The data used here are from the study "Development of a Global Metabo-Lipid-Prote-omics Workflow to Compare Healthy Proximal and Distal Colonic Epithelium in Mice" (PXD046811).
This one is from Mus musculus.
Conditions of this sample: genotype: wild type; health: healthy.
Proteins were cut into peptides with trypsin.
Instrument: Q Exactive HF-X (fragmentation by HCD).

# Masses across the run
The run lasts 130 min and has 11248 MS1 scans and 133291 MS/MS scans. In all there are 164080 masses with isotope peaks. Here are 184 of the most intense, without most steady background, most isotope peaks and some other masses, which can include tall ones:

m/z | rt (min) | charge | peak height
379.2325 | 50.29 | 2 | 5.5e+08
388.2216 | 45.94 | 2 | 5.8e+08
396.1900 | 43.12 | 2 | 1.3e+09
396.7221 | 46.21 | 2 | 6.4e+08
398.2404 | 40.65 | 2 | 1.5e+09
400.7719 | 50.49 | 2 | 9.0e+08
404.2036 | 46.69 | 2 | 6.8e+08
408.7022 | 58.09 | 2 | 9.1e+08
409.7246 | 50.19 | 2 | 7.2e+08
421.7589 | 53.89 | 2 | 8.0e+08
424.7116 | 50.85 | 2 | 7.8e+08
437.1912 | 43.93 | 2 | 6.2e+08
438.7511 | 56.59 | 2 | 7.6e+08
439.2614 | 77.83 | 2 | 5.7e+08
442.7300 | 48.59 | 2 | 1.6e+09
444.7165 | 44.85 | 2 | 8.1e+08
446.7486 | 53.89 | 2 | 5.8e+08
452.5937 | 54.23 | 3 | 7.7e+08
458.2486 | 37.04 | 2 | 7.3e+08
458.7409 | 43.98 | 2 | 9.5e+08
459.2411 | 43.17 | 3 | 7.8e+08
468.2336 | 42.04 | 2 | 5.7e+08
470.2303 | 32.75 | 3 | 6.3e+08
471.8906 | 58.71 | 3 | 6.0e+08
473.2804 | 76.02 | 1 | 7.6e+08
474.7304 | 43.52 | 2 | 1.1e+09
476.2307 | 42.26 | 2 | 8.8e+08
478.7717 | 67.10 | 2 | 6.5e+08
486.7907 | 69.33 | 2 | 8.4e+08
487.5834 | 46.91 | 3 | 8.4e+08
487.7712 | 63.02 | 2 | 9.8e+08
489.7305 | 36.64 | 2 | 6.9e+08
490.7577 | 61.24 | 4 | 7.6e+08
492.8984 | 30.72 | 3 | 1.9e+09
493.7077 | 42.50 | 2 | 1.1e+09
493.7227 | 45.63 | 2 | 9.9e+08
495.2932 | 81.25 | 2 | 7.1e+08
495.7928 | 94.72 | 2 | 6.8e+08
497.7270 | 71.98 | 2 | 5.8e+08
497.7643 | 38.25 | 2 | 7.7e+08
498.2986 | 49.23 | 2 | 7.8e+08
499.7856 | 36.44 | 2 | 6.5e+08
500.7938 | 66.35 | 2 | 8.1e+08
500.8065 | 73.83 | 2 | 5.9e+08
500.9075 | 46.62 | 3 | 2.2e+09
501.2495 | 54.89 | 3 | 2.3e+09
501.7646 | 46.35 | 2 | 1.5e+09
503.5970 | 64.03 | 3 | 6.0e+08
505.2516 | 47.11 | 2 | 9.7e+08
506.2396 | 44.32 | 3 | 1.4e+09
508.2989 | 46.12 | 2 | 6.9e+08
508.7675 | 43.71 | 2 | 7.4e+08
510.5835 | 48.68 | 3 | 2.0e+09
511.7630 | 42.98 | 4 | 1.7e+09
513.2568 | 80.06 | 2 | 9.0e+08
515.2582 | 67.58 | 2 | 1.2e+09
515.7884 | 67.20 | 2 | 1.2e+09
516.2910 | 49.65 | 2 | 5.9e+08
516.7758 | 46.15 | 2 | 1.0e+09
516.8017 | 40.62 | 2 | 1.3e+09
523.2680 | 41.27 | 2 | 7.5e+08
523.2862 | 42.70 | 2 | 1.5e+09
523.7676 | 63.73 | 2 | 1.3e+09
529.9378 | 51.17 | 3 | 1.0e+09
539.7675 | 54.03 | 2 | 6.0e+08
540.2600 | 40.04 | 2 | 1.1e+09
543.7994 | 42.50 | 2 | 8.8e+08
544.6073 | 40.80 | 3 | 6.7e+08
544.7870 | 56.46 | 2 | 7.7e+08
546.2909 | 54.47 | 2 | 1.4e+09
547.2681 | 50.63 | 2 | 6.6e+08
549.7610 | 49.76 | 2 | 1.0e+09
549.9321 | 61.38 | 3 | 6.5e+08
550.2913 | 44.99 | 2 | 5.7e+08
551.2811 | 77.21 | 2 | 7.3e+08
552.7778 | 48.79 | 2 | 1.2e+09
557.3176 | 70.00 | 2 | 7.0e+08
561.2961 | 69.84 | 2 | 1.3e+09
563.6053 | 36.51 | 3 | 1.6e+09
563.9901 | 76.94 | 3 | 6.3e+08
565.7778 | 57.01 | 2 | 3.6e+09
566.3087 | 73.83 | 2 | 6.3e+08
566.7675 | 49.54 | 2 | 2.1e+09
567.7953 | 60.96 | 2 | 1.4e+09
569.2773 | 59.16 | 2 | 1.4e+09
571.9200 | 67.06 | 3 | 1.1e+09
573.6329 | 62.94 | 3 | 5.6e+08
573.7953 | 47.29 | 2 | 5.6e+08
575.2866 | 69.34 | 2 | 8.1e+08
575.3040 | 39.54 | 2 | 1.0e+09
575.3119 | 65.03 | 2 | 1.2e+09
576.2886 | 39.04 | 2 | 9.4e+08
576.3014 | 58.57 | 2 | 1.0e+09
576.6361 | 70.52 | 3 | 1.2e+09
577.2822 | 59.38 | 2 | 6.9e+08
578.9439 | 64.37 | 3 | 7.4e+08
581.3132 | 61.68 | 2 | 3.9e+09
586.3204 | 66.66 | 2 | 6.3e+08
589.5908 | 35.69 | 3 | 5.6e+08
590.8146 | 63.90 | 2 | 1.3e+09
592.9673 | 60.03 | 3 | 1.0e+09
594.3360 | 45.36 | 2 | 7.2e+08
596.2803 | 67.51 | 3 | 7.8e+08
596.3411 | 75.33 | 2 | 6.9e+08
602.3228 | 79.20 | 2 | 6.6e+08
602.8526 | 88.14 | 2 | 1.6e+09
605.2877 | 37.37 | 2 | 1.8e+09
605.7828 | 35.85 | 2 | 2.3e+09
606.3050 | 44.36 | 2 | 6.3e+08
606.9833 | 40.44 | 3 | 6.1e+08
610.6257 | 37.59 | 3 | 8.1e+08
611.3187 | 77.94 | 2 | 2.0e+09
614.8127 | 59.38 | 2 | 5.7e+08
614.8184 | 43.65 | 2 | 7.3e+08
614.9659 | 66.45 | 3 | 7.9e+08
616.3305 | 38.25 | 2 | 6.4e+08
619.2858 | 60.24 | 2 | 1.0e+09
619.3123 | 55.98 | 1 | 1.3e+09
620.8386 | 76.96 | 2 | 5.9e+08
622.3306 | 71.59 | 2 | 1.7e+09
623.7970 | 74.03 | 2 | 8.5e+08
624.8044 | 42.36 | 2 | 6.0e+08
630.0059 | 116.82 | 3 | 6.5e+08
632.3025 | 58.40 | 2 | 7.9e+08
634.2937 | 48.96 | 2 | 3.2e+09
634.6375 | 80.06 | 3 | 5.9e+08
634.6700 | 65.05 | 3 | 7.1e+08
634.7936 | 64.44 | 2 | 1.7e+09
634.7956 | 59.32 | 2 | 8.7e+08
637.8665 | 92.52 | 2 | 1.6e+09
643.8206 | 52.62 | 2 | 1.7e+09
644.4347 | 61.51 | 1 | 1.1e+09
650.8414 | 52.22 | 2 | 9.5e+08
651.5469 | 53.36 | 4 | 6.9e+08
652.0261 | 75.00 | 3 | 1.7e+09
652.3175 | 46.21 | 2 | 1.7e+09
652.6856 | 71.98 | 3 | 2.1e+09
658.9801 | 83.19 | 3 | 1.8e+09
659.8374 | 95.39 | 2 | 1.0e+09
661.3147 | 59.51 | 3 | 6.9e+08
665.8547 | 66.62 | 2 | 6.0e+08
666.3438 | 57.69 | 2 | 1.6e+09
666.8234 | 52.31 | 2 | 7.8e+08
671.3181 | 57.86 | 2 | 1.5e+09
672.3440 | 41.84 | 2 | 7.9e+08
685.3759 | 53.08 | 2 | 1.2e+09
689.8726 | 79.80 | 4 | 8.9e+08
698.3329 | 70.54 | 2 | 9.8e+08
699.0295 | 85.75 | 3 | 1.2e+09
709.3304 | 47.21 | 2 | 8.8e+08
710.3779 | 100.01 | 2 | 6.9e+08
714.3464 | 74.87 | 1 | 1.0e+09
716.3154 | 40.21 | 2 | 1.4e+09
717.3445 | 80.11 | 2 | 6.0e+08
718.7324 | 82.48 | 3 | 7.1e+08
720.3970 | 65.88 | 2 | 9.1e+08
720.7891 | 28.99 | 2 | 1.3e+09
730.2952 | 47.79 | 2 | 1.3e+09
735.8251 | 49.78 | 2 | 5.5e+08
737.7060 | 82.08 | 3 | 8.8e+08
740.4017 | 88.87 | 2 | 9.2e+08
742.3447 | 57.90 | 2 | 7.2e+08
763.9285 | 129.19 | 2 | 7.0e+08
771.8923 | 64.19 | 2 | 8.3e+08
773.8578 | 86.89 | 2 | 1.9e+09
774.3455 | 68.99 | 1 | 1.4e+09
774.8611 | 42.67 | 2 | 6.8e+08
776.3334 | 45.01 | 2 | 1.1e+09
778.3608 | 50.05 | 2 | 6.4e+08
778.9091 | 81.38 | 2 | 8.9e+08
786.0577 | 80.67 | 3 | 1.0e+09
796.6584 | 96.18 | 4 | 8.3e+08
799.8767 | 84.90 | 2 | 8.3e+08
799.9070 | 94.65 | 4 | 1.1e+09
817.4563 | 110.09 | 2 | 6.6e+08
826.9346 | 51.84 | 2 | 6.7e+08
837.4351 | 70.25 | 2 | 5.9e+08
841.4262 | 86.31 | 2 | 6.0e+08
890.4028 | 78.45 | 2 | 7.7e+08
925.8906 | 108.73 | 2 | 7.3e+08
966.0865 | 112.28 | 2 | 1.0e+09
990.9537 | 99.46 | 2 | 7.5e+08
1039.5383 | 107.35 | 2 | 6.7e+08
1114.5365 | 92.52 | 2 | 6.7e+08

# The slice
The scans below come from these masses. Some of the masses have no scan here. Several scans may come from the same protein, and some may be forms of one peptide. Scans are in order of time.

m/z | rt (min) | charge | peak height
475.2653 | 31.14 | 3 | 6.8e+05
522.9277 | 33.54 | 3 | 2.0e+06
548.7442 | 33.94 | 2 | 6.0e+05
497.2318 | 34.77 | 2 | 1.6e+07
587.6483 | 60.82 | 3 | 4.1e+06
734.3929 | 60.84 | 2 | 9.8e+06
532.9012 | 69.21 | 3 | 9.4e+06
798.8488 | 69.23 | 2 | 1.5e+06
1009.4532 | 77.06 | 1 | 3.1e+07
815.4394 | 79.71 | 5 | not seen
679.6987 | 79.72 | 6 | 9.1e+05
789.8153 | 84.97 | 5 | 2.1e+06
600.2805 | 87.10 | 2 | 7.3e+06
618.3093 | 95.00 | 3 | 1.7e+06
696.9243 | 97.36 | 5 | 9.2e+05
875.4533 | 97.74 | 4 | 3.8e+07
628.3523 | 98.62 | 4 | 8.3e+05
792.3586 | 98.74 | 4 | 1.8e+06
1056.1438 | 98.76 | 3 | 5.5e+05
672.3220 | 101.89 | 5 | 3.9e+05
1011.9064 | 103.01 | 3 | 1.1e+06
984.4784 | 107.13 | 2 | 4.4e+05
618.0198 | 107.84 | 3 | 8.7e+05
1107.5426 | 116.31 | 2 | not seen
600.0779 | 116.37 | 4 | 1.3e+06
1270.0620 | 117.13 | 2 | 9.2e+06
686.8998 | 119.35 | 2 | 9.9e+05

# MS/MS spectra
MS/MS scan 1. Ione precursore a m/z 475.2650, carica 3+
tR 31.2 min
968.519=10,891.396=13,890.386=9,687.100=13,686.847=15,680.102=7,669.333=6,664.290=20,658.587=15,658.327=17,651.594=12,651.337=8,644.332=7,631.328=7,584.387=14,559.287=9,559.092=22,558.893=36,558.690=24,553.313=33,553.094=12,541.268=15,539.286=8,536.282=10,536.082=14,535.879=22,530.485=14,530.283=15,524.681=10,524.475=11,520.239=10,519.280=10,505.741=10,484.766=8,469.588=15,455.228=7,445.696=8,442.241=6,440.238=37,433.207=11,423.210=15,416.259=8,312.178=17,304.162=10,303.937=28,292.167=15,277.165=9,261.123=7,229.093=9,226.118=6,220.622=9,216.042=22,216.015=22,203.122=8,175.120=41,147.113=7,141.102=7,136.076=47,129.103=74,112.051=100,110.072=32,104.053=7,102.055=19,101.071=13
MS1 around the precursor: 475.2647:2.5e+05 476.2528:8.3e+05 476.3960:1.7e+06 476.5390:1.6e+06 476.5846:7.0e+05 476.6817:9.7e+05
Leading candidate: KNNVTSQVHQLR [fairly high]
From: Nesprin-2 (Syne2, Q6ZWQ0)
Peaks accounted for:
ion	m/z
immonium Q	101.07
immonium H	110.07
y1	175.12
b2-NH3	226.12
y4^2	277.17
y3	416.26
precursor-NH3^3	469.59
y8^2	484.77
y4-NH3	536.28
b5-H2O	539.29
y4	553.31
b6	644.33
y8	968.52

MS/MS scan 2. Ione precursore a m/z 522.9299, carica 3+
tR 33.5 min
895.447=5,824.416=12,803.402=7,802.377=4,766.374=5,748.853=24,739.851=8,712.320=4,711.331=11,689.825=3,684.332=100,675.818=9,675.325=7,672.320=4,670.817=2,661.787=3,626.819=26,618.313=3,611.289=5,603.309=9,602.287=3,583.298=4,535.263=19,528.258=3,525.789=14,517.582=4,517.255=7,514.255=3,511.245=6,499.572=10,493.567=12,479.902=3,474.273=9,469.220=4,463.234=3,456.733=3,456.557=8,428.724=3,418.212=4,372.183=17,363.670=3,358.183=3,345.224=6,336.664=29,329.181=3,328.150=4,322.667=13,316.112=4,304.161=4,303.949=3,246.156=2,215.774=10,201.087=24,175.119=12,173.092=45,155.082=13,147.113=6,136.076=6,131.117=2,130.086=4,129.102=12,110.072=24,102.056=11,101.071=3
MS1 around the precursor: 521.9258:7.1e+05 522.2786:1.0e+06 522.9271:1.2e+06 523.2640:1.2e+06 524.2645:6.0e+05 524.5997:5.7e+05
Leading candidate: RYTNHALSYDQAK [high]
From: Nuclease EXOG, mitochondrial (Exog, Q8C163)
Peaks accounted for:
ion	m/z
immonium Q	101.07
immonium H	110.07
y1-H2O	129.10
y1-NH3	130.09
immonium Y	136.08
y1	147.11
b5-NH3^2	328.15
y3-NH3	329.18
b5^2	336.66
b6-NH3^2	363.67
b6^2	372.18
b7^2	428.72
b8-H2O^2	463.23
precursor-NH3^3	517.26
b4	535.26
b10-H2O^2	602.29
b10^2	611.29
b5	672.32
b11^2	675.33
y6	711.33
y7	824.42
y8	895.45

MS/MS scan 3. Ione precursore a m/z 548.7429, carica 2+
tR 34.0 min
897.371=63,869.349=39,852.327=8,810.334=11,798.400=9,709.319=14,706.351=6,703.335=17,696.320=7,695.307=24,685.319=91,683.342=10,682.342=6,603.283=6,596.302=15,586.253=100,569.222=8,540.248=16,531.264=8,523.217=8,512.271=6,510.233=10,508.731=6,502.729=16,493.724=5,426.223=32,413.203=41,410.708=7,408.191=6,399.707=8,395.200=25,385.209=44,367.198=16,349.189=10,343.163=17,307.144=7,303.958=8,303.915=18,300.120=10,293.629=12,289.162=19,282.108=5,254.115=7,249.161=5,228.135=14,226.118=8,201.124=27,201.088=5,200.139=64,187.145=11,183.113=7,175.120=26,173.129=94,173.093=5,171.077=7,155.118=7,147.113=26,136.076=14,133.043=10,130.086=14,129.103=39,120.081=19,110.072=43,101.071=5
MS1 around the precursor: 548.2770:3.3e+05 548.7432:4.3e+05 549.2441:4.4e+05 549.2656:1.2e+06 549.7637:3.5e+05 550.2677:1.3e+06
Leading candidate: NIC[+57.0215]SVDTC[+57.0215]K [high]
From: Nuclease EXOG, mitochondrial (Exog, Q8C163)
Peaks accounted for:
ion	m/z
y1-H2O	129.10
y1-NH3	130.09
immonium C(cam)	133.04
y1	147.11
a2	200.14
b2	228.14
y2	307.14
y3	408.19
y4	523.22
y6	709.32
y7-NH3	852.33
y7	869.35

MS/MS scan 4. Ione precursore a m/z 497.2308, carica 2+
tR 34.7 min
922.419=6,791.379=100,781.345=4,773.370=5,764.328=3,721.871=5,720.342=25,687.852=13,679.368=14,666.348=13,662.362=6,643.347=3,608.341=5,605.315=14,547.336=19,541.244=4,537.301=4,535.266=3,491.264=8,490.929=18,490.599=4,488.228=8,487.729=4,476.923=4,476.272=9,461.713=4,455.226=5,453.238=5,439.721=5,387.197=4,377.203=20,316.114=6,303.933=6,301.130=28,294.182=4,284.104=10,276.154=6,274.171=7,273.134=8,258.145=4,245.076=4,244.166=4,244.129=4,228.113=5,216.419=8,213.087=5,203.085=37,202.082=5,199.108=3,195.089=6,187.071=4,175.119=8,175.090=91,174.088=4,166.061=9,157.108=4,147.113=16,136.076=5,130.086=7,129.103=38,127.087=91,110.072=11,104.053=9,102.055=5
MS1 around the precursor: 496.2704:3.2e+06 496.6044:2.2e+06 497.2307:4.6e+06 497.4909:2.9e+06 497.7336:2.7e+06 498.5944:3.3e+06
Leading candidate: AMADEVTEK [high]
From: Caveolin-1 (Cav1, P49817)
Peaks accounted for:
ion	m/z
immonium E	102.06
immonium M	104.05
y1-H2O	129.10
y1-NH3	130.09
y1	147.11
a2	175.09
internal-AD	187.07
b2	203.09
internal-DE	245.08
y2-H2O	258.15
y2	276.15
internal-ADE	316.11
y3	377.20
y8^2	461.71
y4	476.27
precursor-H2O^2	488.23
y5	605.32
y6	720.34
y7-H2O	773.37
y7	791.38
y8	922.42

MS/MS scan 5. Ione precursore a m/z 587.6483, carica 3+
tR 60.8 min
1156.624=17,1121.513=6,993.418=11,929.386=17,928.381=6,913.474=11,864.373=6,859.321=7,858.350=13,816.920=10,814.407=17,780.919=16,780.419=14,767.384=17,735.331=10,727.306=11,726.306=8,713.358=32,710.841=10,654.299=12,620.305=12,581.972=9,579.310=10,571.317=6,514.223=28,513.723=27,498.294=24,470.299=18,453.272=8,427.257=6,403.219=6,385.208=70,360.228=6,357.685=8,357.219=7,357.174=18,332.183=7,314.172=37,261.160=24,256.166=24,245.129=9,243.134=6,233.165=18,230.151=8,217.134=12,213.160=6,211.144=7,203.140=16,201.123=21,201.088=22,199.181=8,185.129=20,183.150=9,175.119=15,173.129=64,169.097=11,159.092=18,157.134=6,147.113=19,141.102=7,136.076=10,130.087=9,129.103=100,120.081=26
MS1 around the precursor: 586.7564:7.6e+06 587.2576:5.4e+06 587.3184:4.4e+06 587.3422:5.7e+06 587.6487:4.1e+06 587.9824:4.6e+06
Leading candidate: KVIIWKEEN[+0.9840]GTWEK [high]
From: Protein SEC13 homolog (Sec13, Q9D1M0)
Peaks accounted for:
ion	m/z
y1-H2O	129.10
y1-NH3	130.09
y1	147.11
immonium W	159.09
b2-NH3	211.14
b9^2	571.32
precursor-NH3^3	581.97
y5	620.31
y10^2	654.30
y11^2	710.84
y6	735.33
y12^2	767.38
y13^2	816.92
y7	864.37
y8	993.42
y9	1121.51

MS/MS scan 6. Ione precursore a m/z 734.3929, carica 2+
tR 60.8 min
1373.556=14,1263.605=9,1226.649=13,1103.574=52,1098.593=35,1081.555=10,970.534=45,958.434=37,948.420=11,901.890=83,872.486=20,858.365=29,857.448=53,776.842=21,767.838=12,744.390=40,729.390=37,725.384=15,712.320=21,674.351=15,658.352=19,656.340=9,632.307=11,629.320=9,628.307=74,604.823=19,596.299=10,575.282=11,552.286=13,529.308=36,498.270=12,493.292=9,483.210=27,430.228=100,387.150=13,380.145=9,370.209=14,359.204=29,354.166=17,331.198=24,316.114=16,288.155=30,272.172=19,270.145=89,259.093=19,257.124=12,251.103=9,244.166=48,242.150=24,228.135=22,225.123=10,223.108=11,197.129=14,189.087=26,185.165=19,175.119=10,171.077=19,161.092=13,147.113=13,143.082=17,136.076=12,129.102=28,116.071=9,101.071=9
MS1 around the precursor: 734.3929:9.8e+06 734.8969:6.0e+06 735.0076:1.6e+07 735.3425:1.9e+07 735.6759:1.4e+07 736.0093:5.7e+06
Leading candidate: no reliable match

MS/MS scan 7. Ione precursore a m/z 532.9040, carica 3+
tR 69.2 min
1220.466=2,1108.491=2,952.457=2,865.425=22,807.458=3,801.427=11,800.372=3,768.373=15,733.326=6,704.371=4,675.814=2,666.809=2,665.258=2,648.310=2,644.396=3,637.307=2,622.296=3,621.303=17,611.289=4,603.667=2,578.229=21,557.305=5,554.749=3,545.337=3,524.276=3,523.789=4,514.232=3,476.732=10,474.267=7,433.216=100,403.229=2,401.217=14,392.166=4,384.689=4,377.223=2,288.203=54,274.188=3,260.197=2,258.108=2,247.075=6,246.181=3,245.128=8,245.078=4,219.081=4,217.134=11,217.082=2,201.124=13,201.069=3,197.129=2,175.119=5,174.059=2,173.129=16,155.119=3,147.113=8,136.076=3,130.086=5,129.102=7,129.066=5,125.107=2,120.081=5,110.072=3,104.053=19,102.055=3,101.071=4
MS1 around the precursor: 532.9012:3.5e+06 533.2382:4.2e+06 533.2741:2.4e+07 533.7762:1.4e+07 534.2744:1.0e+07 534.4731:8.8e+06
Leading candidate: MDEIGNHYMEMVK [fairly high]
From: Protein POF1B (Pof1b, Q8K4L4)
Peaks accounted for:
ion	m/z
immonium E	102.06
immonium M	104.05
immonium H	110.07
y1-H2O	129.10
y1-NH3	130.09
immonium Y	136.08
y1	147.11
a2	219.08
y2	246.18
b2	247.08
y3	377.22
y9^2	554.75
y10^2	611.29
y5	637.31
y11-H2O^2	666.81
y11^2	675.81
y12^2	733.33
y6	800.37
y9	1108.49
b10	1220.47
Another precursor seems to contribute: LSPFM[+15.9949]ADIR (2+, m/z 533.27): y1 175.12, b2 201.12, y2 288.20, y3 403.23, y4 474.27, y5 621.30, y6 768.37, y7 865.43, y8 952.46

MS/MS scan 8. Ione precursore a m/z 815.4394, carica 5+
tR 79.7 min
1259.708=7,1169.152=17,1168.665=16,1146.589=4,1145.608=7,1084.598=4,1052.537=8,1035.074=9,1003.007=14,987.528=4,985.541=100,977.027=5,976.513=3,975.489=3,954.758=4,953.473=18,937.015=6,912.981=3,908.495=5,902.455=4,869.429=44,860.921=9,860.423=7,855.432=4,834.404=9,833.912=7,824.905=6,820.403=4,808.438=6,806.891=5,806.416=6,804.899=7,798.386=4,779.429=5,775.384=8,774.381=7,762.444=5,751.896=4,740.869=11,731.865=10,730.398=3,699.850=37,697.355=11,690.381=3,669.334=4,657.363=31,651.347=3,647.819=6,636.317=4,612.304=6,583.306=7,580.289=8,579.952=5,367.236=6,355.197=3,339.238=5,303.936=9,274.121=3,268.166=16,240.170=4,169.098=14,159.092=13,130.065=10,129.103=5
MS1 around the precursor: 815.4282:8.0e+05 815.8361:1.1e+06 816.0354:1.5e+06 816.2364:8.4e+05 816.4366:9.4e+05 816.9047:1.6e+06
Leading candidate: KINNAHTIGC[+57.0215]NAVSWAPAVVPGSLIDQPSGQKPNYIKK [fairly high]
From: Protein SEC13 homolog (Sec13, Q9D1M0)
Peaks accounted for:
ion	m/z
y1-H2O	129.10
immonium W	159.09
internal-AP	169.10
internal-PAV	268.17
internal-PGSL	355.20
internal-PAVV	367.24
b16^3	579.95
b16^3 M+1	580.29
internal-PGSLID	583.31
b11^2	612.30
b12^2	647.82
y18^3	657.36
y19^3	690.38
b13^2	697.36
b14-H2O^2	731.87
b14^2	740.87
y13^2	751.90
y6	762.44
b7	779.43
y14^2	808.44
b15-H2O^2	824.91
b15^2	833.91
b16-H2O^2	860.42
b16-NH3^2	860.92
b16^2	869.43
y16^2	908.50
y17^2	937.02
b18^2	953.47
y18-NH3^2	977.03
y18^2	985.54
b19^2	1003.01
y19^2	1035.07
b20^2	1052.54
y20^2	1084.60
y22^2	1168.67
y11	1259.71

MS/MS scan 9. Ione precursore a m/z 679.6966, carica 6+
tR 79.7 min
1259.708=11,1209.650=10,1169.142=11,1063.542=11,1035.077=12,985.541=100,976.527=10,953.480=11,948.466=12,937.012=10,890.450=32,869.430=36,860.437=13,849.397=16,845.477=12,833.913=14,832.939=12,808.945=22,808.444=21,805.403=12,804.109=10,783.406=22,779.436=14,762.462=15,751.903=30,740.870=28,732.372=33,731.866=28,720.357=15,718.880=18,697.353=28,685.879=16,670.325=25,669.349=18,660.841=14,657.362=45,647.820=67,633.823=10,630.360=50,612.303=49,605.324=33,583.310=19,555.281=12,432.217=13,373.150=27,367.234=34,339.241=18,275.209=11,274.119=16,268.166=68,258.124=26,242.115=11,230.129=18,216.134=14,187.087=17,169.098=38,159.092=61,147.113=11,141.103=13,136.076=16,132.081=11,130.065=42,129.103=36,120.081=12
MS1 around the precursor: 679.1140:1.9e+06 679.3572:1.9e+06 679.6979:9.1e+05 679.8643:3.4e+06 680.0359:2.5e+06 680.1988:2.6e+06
Same neutral mass as scan 8, at another charge and at about the same time. The peaks in common include that scan's y6, y11, y13^2, y14^2, y17^2, y18^2, y18^3 and y19^2.
Leading candidate: KINNAHTIGC[+57.0215]NAVSWAPAVVPGSLIDQPSGQKPNYIKK [fairly high]
From: Protein SEC13 homolog (Sec13, Q9D1M0)
Peaks accounted for:
ion	m/z
y1-H2O	129.10
immonium Y	136.08
internal-AP-CO	141.10
y1	147.11
immonium W	159.09
internal-AP	169.10
internal-WA-CO	230.13
internal-PGS	242.12
internal-WA	258.12
internal-PAV	268.17
internal-SW	274.12
y2	275.21
internal-PAVV	367.23
b12^3	432.22
b10^2	555.28
internal-PGSLID	583.31
b11^2	612.30
y11^2	630.36
b12^2	647.82
y18^3	657.36
y12-NH3^2	685.88
b13^2	697.35
b14-H2O^2	731.87
b14-H2O^2 M+1	732.37
b14^2	740.87
y13^2	751.90
y6	762.46
y22^3	779.44
y14^2	808.44
y14^2 M+1	808.95
b15^2	833.91
b16^2	869.43
y17^2	937.01
b18^2	953.48
y18-H2O^2	976.53
y18^2	985.54
y19^2	1035.08
y11	1259.71

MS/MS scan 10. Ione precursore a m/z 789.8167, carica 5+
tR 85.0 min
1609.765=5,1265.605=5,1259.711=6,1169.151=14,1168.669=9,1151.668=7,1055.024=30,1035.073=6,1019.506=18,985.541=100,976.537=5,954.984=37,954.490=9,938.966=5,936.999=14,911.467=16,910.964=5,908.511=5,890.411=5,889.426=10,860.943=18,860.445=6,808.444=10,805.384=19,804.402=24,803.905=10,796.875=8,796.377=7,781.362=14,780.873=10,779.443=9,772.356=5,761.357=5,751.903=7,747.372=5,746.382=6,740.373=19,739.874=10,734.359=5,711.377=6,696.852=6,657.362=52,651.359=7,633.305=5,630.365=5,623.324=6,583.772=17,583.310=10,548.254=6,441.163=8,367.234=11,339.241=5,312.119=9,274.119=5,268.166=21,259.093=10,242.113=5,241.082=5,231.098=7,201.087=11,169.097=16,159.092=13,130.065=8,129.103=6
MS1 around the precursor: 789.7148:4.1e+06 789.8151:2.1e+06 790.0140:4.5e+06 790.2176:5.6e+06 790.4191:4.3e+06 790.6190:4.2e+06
Against scan 9, the neutral mass is about 128.09 Da lighter. Shared peaks include scan 9's y11, y11^2, y13^2, y14^2, y18^2, y18^3, y19^2 and y22^3. Shifted by that mass, divided by the ion's charge: that scan's b11^2 to 548.25 (b10^2 here), b12^2 to 583.77 (b11^2 here), b13^2 to 633.31 (b12^2 here), b16^2 to 805.38 (b15^2 here), b18^2 to 889.43 (b17^2 here).
Leading candidate: INNAHTIGC[+57.0215]NAVSWAPAVVPGSLIDQPSGQKPNYIKK [fairly high]
From: Protein SEC13 homolog (Sec13, Q9D1M0)
Peaks accounted for:
ion	m/z
y1-H2O	129.10
immonium W	159.09
internal-AP	169.10
internal-PGS	242.11
internal-PAV	268.17
internal-SW	274.12
internal-PAVV	367.23
b10^2	548.25
internal-PGSLID	583.31
b11^2	583.77
y11^2	630.37
b12^2	633.31
y18^3	657.36
b7-NH3	747.37
y13^2	751.90
b14-NH3^2	761.36
y22^3	779.44
b15-H2O^2	796.38
b15-NH3^2	796.88
b8-NH3	804.40
b15^2	805.38
y14^2	808.44
b17^2	889.43
y16^2	908.51
b18^2	938.97
y18-H2O^2	976.54
y18^2	985.54
y19^2	1035.07
y11	1259.71
b12	1265.61
b15	1609.77

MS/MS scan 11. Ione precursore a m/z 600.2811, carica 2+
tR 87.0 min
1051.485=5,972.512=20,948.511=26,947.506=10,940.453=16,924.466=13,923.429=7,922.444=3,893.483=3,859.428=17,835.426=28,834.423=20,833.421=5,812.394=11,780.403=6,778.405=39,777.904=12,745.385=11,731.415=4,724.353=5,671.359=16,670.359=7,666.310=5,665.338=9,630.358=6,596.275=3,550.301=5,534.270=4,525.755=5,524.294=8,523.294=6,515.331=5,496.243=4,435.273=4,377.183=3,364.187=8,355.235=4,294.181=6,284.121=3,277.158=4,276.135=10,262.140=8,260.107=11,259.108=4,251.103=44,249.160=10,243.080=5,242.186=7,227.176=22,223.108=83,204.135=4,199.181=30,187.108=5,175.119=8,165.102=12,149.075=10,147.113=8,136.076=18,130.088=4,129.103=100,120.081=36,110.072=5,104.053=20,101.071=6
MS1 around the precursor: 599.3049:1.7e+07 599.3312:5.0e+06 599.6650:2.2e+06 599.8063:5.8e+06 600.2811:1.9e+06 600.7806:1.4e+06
Leading candidate: MQQFDDLFR [high]
From: Alpha-N-acetylgalactosaminide alpha-2,6-sialyltransferase 6 (St6galnac6, Q9JM95)
Peaks accounted for:
ion	m/z
immonium Q	101.07
immonium M	104.05
immonium F	120.08
y1	175.12
b2-NH3	243.08
b2	260.11
y3	435.27
y8-H2O^2	525.76
y4	550.30
y6	812.39
y7-H2O	922.44
y7-NH3	923.43
y7	940.45
y8-NH3	1051.49

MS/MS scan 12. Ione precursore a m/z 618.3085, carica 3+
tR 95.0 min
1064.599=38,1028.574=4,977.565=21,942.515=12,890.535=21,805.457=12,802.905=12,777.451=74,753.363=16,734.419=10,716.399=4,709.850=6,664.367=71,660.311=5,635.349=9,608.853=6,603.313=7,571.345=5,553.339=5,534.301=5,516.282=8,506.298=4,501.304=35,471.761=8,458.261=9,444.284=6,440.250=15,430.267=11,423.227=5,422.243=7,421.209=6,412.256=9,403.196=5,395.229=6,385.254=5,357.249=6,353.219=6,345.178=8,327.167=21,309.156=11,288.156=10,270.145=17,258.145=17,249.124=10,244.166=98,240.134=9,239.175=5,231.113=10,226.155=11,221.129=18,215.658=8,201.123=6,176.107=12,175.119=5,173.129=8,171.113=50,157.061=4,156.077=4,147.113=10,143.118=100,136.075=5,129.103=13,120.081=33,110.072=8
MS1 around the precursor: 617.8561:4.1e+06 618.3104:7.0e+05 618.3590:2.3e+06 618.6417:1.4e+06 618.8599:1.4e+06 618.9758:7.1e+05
Leading candidate: FTVSVDMMHAVSYPLR [high]
From: Alpha-2-antiplasmin (Serpinf2, Q61247)
Peaks accounted for:
ion	m/z
immonium H	110.07
immonium F	120.08
immonium Y	136.08
y1	175.12
a2	221.13
b2-H2O	231.11
b2	249.12
y3	385.25
y8^2	471.76
a5	506.30
b5-H2O	516.28
b5	534.30
y5	635.35
y11^2	660.31
y12^2	709.85
y6-H2O	716.40
y6	734.42
y13^2	753.36
y14^2	802.91
y7	805.46
y8	942.52
Another precursor seems to contribute: GLSSLLYGSIPK (2+, m/z 617.86): y1 147.11, b2 171.11, y2 244.17, b3 258.15, b4 345.18, y3 357.25, y4 444.28, b5 458.26, y5 501.30, b6 571.35, y6 664.37, y7 777.45, y8 890.54, y9 977.57, y10 1064.60

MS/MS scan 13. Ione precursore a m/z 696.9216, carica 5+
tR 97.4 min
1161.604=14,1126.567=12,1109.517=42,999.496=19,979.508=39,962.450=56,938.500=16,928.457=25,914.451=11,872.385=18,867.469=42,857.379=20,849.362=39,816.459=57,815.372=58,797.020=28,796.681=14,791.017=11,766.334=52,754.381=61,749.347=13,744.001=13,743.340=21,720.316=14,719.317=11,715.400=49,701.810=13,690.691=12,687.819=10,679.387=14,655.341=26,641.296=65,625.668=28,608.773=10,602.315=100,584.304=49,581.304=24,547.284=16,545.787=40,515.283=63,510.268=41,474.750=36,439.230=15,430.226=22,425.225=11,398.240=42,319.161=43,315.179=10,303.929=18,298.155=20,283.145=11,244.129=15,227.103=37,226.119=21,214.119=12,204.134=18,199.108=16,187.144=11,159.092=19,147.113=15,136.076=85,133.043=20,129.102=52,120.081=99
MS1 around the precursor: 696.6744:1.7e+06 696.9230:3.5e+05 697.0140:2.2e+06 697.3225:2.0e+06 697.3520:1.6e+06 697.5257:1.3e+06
Leading candidate: WKGFSEEHNTWEPEKNLDC[+57.0215]PELISEFMK [fairly high]
From: Chromobox protein homolog 5 (Cbx5, Q61686)
Peaks accounted for:
ion	m/z
immonium F	120.08
y1-H2O	129.10
immonium C(cam)	133.04
y1	147.11
immonium W	159.09
b2-NH3	298.16
b2	315.18
y3	425.23
y9^2	547.28
b10^2	608.77
y5	641.30
b11^2	701.81
b18^3	743.34
y6	754.38
b12^2	766.33
b19^3	796.68
b19^3 M+1	797.02
y7	867.47

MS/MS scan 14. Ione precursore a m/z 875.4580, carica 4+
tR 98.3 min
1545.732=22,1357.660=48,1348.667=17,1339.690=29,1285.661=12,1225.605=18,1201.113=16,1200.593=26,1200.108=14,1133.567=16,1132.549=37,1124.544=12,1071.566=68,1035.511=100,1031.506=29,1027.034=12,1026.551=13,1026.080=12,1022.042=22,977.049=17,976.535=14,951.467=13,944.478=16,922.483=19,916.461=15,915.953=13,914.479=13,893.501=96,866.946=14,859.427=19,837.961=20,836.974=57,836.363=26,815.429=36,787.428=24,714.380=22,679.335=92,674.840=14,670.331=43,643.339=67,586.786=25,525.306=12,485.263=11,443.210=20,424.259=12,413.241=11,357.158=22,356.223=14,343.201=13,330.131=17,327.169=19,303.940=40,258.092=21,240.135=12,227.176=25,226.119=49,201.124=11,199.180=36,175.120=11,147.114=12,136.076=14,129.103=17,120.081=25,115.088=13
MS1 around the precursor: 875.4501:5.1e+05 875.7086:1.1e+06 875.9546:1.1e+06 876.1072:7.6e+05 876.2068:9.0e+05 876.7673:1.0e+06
Leading candidate: KVTVEPSPELHVWAVLPC[+57.0215]VPQTSETAPLEER [fairly high]
From: Iron-sulfur cluster assembly factor IBA57, mitochondrial (Iba57, Q8CAK1)
Peaks accounted for:
ion	m/z
y1	175.12
internal-PQT	327.17
internal-PC[+57.0215]V	357.16
y5	643.34
y12-H2O^2	670.33
y12^2	679.34
y6	714.38
b14^2	787.43
y7	815.43
b16^2	893.50
y8	944.48
b18^2	1022.04
y9	1031.51
b19^2	1071.57
y10	1132.55
y21-H2O^2	1201.11
y12	1357.66

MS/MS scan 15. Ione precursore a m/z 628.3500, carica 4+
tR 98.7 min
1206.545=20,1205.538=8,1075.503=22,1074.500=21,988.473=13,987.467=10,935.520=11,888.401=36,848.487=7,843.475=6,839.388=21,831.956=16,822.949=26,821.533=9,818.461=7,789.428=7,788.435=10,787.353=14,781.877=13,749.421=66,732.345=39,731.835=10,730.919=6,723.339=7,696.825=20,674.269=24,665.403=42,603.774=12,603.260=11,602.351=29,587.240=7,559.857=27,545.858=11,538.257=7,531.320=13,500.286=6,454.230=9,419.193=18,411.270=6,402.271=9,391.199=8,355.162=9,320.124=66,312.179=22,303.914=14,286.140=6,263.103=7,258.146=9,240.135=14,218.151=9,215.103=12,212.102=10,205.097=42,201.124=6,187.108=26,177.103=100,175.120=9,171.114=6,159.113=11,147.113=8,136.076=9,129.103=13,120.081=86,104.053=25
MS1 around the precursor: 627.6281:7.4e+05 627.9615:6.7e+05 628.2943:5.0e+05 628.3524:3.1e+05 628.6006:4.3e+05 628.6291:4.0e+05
Leading candidate: RILNKPVPSLPNMDSVFAEAIAK [high]
From: Peroxisomal bifunctional enzyme (Ehhadh, Q9DBM2)
Peaks accounted for:
ion	m/z
immonium M	104.05
immonium F	120.08
y1-H2O	129.10
y1	147.11
y2-NH3	201.12
y2	218.15
y4	402.27
b7^2	411.27
y5	531.32
b10^2	559.86
y6	602.35
b12^2	665.40
b13^2	730.92
y7	749.42
b14^2	788.44
b7	821.53
b15-H2O^2	822.95
b15^2	831.96
y8	848.49
y9	935.52
Another precursor seems to contribute: GFDVASVMSVTLSC[+57.0215]DHR (3+, m/z 627.63): y1 175.12, b2 205.10, y2 312.18, b3 320.12, b4 419.19, y4 587.24, y5 674.27, y6 787.35, y7 888.40, y8 987.47, y9 1074.50, y10 1205.54

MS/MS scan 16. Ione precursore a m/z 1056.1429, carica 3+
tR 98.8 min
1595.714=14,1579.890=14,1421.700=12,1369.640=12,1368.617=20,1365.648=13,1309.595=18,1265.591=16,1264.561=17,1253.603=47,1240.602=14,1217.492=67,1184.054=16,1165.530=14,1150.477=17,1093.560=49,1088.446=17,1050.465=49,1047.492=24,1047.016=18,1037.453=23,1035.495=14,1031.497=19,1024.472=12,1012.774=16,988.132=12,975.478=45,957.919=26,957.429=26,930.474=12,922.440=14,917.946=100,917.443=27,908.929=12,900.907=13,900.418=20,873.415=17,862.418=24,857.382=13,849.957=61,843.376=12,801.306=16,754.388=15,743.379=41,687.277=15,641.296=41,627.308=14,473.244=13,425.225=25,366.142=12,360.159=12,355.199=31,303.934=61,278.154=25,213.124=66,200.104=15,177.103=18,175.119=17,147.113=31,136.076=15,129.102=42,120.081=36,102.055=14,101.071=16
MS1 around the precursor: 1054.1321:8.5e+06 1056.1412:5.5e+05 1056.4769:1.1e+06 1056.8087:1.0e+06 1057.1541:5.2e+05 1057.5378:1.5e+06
Against scan 13, the neutral mass is about 314.16 Da lighter. Recurring here: that scan's y1, y3, y5 and y6.
Leading candidate: GFSEEHNTWEPEKNLDC[+57.0215]PELISEFMK [high]
From: Chromobox protein homolog 5 (Cbx5, Q61686)
Peaks accounted for:
ion	m/z
immonium E	102.06
immonium F	120.08
y1-H2O	129.10
y1	147.11
a2	177.10
y2	278.15
internal-PEK	355.20
y3	425.23
y10^2	627.31
y5	641.30
b6	687.28
y6	754.39
b7	801.31
b14^2	843.38
y14^2	862.42
y15-H2O^2	917.95
b16^2	957.43
y16^2	975.48
y17-NH3^2	1031.50
b17^2	1037.45
precursor-NH3^3	1050.47
b9	1088.45
y9	1093.56
b19^2	1150.48
b10	1217.49
y10	1253.60
y11	1368.62
y13	1595.71

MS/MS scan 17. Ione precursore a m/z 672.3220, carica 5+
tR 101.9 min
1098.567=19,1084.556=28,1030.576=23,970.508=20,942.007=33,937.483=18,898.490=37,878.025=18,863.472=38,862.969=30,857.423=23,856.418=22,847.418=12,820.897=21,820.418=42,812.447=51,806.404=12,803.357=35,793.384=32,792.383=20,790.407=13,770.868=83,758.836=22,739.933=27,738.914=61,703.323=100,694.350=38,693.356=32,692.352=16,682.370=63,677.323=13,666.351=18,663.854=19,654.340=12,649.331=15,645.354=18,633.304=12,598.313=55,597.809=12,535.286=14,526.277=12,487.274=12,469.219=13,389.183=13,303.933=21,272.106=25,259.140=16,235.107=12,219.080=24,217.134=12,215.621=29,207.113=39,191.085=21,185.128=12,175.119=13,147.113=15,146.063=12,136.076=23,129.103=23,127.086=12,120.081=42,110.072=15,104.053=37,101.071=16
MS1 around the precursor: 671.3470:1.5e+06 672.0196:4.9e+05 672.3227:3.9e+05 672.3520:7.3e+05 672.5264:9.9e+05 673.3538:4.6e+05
Leading candidate: HLNDDVVKIDFEDVIAEPEGTHSFDGIW[+31.9898]K [very low]
From: Caveolin-1 (Cav1, P49817), if the peptide is right
Peaks accounted for:
ion	m/z
immonium H	110.07
immonium F	120.08
y1-H2O	129.10
y1	147.11
internal-GIW[+31.9898]	389.18
y12^3	469.22
y4	535.29
y12^2	703.32
y13-H2O^2	758.84
b13^2	770.87
b7	793.38
y14^2	803.36

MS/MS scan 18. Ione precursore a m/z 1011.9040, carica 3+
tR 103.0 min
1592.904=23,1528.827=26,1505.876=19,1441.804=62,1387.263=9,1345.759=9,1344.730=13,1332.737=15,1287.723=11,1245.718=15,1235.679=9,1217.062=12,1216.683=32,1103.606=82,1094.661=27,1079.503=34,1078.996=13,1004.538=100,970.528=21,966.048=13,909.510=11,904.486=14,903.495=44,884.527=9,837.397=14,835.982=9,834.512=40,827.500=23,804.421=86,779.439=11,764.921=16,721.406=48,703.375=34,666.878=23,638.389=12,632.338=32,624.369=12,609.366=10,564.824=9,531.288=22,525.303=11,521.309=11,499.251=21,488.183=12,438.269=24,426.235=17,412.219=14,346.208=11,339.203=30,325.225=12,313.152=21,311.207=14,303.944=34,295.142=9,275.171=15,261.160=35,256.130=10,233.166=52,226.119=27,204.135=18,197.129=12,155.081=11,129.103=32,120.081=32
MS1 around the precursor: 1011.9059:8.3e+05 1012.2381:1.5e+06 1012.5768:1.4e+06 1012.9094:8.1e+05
Leading candidate: LFPVKLEGPLPASGVSPGAIVTVTATGQAAGK [high]
From: Iron-sulfur cluster assembly factor IBA57, mitochondrial (Iba57, Q8CAK1)
Peaks accounted for:
ion	m/z
immonium F	120.08
y1-H2O	129.10
internal-GP	155.08
internal-PV	197.13
y2	204.14
internal-PGA	226.12
a2	233.17
internal-PAS	256.13
b2	261.16
y3	275.17
internal-PASG	313.15
internal-PVK	325.23
internal-PGAI	339.20
y4	346.21
internal-PASGV	412.22
internal-PGAIV	438.27
internal-PASGVS	499.25
y6	531.29
internal-PVKLEG	624.37
y7	632.34
b13-NH3^2	666.88
y8	703.38
y16^2	721.41
y17^2	764.92
y9	804.42
b7	827.50
b8	884.53
y10	903.50
b19^2	909.51
b20^2	966.05
y22^2	970.53
y11	1004.54
b10	1094.66
y12	1103.61
y13	1216.68
b12-NH3	1245.72
y14	1287.72
y15	1344.73
y30^2	1387.26
y16	1441.80
b15	1505.88
y17	1528.83
b16	1592.90

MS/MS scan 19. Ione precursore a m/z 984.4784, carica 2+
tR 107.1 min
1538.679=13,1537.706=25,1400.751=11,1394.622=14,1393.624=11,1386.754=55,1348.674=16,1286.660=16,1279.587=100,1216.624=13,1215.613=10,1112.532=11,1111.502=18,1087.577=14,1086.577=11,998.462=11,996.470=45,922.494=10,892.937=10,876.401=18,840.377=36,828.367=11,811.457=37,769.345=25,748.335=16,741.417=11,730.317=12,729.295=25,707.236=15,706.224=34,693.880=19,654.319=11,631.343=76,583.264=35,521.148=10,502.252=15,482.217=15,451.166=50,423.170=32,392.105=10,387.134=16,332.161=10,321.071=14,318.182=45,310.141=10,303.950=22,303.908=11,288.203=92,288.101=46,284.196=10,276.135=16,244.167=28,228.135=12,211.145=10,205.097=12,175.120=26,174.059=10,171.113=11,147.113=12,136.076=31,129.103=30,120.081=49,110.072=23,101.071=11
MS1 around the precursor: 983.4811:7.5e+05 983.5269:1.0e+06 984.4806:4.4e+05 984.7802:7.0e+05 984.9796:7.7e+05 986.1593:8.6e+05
Leading candidate: FGLLGSNPADGVAWTC[+57.0215]FR [high]
From: Iron-sulfur cluster assembly factor IBA57, mitochondrial (Iba57, Q8CAK1)
Peaks accounted for:
ion	m/z
immonium F	120.08
y1	175.12
b2	205.10
internal-GVA	228.14
internal-GLL	284.20
b3	318.18
y3	482.22
y4	583.26
y5	769.35
y6	840.38
y8	996.47
y9	1111.50
y11	1279.59
y12	1393.62
y12 M+1	1394.62
y14	1537.71

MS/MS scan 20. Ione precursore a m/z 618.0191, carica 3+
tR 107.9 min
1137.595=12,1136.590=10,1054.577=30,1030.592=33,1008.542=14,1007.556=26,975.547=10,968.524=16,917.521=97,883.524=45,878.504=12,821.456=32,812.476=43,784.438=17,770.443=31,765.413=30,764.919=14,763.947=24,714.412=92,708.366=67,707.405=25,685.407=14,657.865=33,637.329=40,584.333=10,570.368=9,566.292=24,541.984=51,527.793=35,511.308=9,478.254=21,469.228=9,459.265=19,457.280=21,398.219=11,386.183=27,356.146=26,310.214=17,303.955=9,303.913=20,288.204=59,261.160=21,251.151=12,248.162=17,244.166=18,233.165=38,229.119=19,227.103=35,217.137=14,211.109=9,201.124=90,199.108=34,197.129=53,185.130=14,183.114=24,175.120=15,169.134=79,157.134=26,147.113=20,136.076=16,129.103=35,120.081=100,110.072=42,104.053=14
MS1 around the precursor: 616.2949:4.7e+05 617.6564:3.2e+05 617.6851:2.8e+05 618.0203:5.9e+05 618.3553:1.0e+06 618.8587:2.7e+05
Leading candidate: KLLNDSVLFLAAYDLR as its M+1 isotope [fairly high]
Peaks accounted for:
ion	m/z
immonium F	120.08
immonium Y	136.08
b3-H2O^2	169.13
y1	175.12
y2	288.20
y4	566.29
b5	584.33
y5	637.33
y6	708.37
b7	770.44
y7	821.46
b8	883.52
y8	968.52
b9	1030.59

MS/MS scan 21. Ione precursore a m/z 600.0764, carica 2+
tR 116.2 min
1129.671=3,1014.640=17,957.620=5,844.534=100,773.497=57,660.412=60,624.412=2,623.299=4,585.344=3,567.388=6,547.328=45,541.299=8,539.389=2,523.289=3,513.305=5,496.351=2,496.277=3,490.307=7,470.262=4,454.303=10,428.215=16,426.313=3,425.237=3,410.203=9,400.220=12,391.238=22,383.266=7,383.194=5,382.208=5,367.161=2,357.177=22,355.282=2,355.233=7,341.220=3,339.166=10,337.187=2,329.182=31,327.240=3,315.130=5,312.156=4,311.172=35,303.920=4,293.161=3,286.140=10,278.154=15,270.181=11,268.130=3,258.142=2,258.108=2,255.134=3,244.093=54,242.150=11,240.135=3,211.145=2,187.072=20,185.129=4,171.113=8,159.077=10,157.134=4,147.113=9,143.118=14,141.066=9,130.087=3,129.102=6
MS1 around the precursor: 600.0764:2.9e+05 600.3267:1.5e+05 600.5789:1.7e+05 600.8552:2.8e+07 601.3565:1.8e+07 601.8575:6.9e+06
Leading candidate: no peptide assigned
Seems to contain ions of: ADGLAILGVLMK (2+, m/z 600.85): y1 147.11, b2 187.07, b3 244.09, y2 278.15, b4 357.18, y3 391.24, b5 428.22, y4 490.31, b6 541.30, y5 547.33, y6 660.41, y7 773.50, y8 844.53, y9 957.62, y10 1014.64, y11 1129.67

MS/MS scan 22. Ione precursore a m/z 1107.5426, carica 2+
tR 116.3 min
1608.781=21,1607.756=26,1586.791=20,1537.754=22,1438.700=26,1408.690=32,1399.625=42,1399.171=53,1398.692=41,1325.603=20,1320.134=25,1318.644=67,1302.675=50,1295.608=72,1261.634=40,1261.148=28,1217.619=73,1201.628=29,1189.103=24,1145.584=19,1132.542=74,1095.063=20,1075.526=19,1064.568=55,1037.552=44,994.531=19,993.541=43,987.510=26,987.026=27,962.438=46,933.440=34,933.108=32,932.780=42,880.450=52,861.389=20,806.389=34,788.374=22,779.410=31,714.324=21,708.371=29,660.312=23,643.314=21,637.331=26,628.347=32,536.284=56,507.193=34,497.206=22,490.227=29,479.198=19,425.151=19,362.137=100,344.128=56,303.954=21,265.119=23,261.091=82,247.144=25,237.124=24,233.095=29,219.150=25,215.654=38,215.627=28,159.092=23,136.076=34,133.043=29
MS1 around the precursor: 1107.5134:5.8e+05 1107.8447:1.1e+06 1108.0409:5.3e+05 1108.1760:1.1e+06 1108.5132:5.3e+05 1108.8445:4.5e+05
Leading candidate: VFSSWAQLYGITFSHPSWT [high]
From: Alpha-N-acetylgalactosaminide alpha-2,6-sialyltransferase 6 (St6galnac6, Q9JM95)
Peaks accounted for:
ion	m/z
immonium Y	136.08
immonium W	159.09
a2	219.15
b2	247.14
y4	490.23
b6-H2O	660.31
y6	714.32
b7-H2O	788.37
b7	806.39
y7	861.39
y8	962.44
y9	1075.53
y10	1132.54
y11	1295.61
y12	1408.69

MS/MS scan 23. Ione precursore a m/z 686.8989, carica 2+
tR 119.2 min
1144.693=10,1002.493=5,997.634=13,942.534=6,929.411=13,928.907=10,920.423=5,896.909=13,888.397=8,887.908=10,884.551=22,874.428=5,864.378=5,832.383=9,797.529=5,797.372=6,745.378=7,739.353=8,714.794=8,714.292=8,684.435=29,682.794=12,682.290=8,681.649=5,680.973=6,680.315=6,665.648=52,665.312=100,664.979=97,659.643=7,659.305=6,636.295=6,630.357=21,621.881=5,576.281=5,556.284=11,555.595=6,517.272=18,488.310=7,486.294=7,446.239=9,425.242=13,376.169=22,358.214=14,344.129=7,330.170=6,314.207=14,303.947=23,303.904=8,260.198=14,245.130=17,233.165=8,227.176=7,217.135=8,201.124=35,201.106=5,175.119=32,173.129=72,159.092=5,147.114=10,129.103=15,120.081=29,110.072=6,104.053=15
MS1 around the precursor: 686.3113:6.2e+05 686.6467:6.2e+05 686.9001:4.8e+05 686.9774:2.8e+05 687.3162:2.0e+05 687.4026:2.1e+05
Leading candidate: MPFISIPVLDIK [high]
From: Reversion-inducing cysteine-rich protein with Kazal motifs (Reck, Q9Z0J1)
Peaks accounted for:
ion	m/z
immonium M	104.05
immonium F	120.08
y1-H2O	129.10
y1	147.11
a2	201.11
y2	260.20
b3	376.17
y4	488.31
b5	576.28
y6	684.44
y7	797.53
y8	884.55
y9	997.63
y10	1144.69

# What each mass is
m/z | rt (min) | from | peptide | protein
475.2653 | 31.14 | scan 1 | KNNVTSQVHQLR | Syne2
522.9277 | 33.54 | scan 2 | RYTNHALSYDQAK | Exog
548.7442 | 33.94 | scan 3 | NIC[+57.0215]SVDTC[+57.0215]K | Exog
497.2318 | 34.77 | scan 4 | AMADEVTEK | Cav1
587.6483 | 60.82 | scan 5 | KVIIWKEEN[+0.9840]GTWEK | Sec13
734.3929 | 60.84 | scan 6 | unknown | -
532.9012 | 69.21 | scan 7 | MDEIGNHYMEMVK | Pof1b
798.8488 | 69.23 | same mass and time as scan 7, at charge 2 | MDEIGNHYMEMVK | Pof1b
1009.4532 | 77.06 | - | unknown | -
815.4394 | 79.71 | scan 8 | KINNAHTIGC[+57.0215]NAVSWAPAVVPGSLIDQPSGQKPNYIKK | Sec13
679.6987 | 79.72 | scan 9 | KINNAHTIGC[+57.0215]NAVSWAPAVVPGSLIDQPSGQKPNYIKK | Sec13
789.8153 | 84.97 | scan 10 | INNAHTIGC[+57.0215]NAVSWAPAVVPGSLIDQPSGQKPNYIKK | Sec13
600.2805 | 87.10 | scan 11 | MQQFDDLFR | St6galnac6
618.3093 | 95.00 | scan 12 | FTVSVDMMHAVSYPLR | Serpinf2
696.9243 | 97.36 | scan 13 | WKGFSEEHNTWEPEKNLDC[+57.0215]PELISEFMK | Cbx5
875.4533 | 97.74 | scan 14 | KVTVEPSPELHVWAVLPC[+57.0215]VPQTSETAPLEER | Iba57
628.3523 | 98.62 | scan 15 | RILNKPVPSLPNMDSVFAEAIAK | Ehhadh
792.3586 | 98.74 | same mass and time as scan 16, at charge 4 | GFSEEHNTWEPEKNLDC[+57.0215]PELISEFMK | Cbx5
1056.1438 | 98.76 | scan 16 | GFSEEHNTWEPEKNLDC[+57.0215]PELISEFMK | Cbx5
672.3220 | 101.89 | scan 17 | HLNDDVVKIDFEDVIAEPEGTHSFDGIW[+31.9898]K (only a guess) | Cav1, if the peptide is right
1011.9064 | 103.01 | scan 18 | LFPVKLEGPLPASGVSPGAIVTVTATGQAAGK | Iba57
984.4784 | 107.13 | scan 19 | FGLLGSNPADGVAWTC[+57.0215]FR | Iba57
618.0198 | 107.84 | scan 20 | KLLNDSVLFLAAYDLR as its M+1 isotope | -
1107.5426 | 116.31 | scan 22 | VFSSWAQLYGITFSHPSWT | St6galnac6
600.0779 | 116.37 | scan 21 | unknown | -
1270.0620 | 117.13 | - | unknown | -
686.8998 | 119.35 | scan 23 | MPFISIPVLDIK | Reck

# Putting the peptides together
- Scans 2 and 3: 2 peptides of Nuclease EXOG, mitochondrial (Exog, Q8C163). These scans cover residues 76-88 and 292-300 of its 368 residues.
- Scans 5, 8, 9 and 10: 3 peptides of Protein SEC13 homolog (Sec13, Q9D1M0). These scans cover residues 82-95 and 144-181 of its 322 residues.
- Scans 11 and 22: 2 peptides of Alpha-N-acetylgalactosaminide alpha-2,6-sialyltransferase 6 (St6galnac6, Q9JM95). These scans cover residues 220-228 and 315-333 of its 333 residues.
- Scans 13 and 16: 2 peptides of Chromobox protein homolog 5 (Cbx5, Q61686). These scans cover residues 41-68 of its 191 residues.
- Scans 14, 18 and 19: 3 peptides of Iron-sulfur cluster assembly factor IBA57, mitochondrial (Iba57, Q8CAK1). These scans cover residues 35-52, 149-179 and 280-311 of its 358 residues.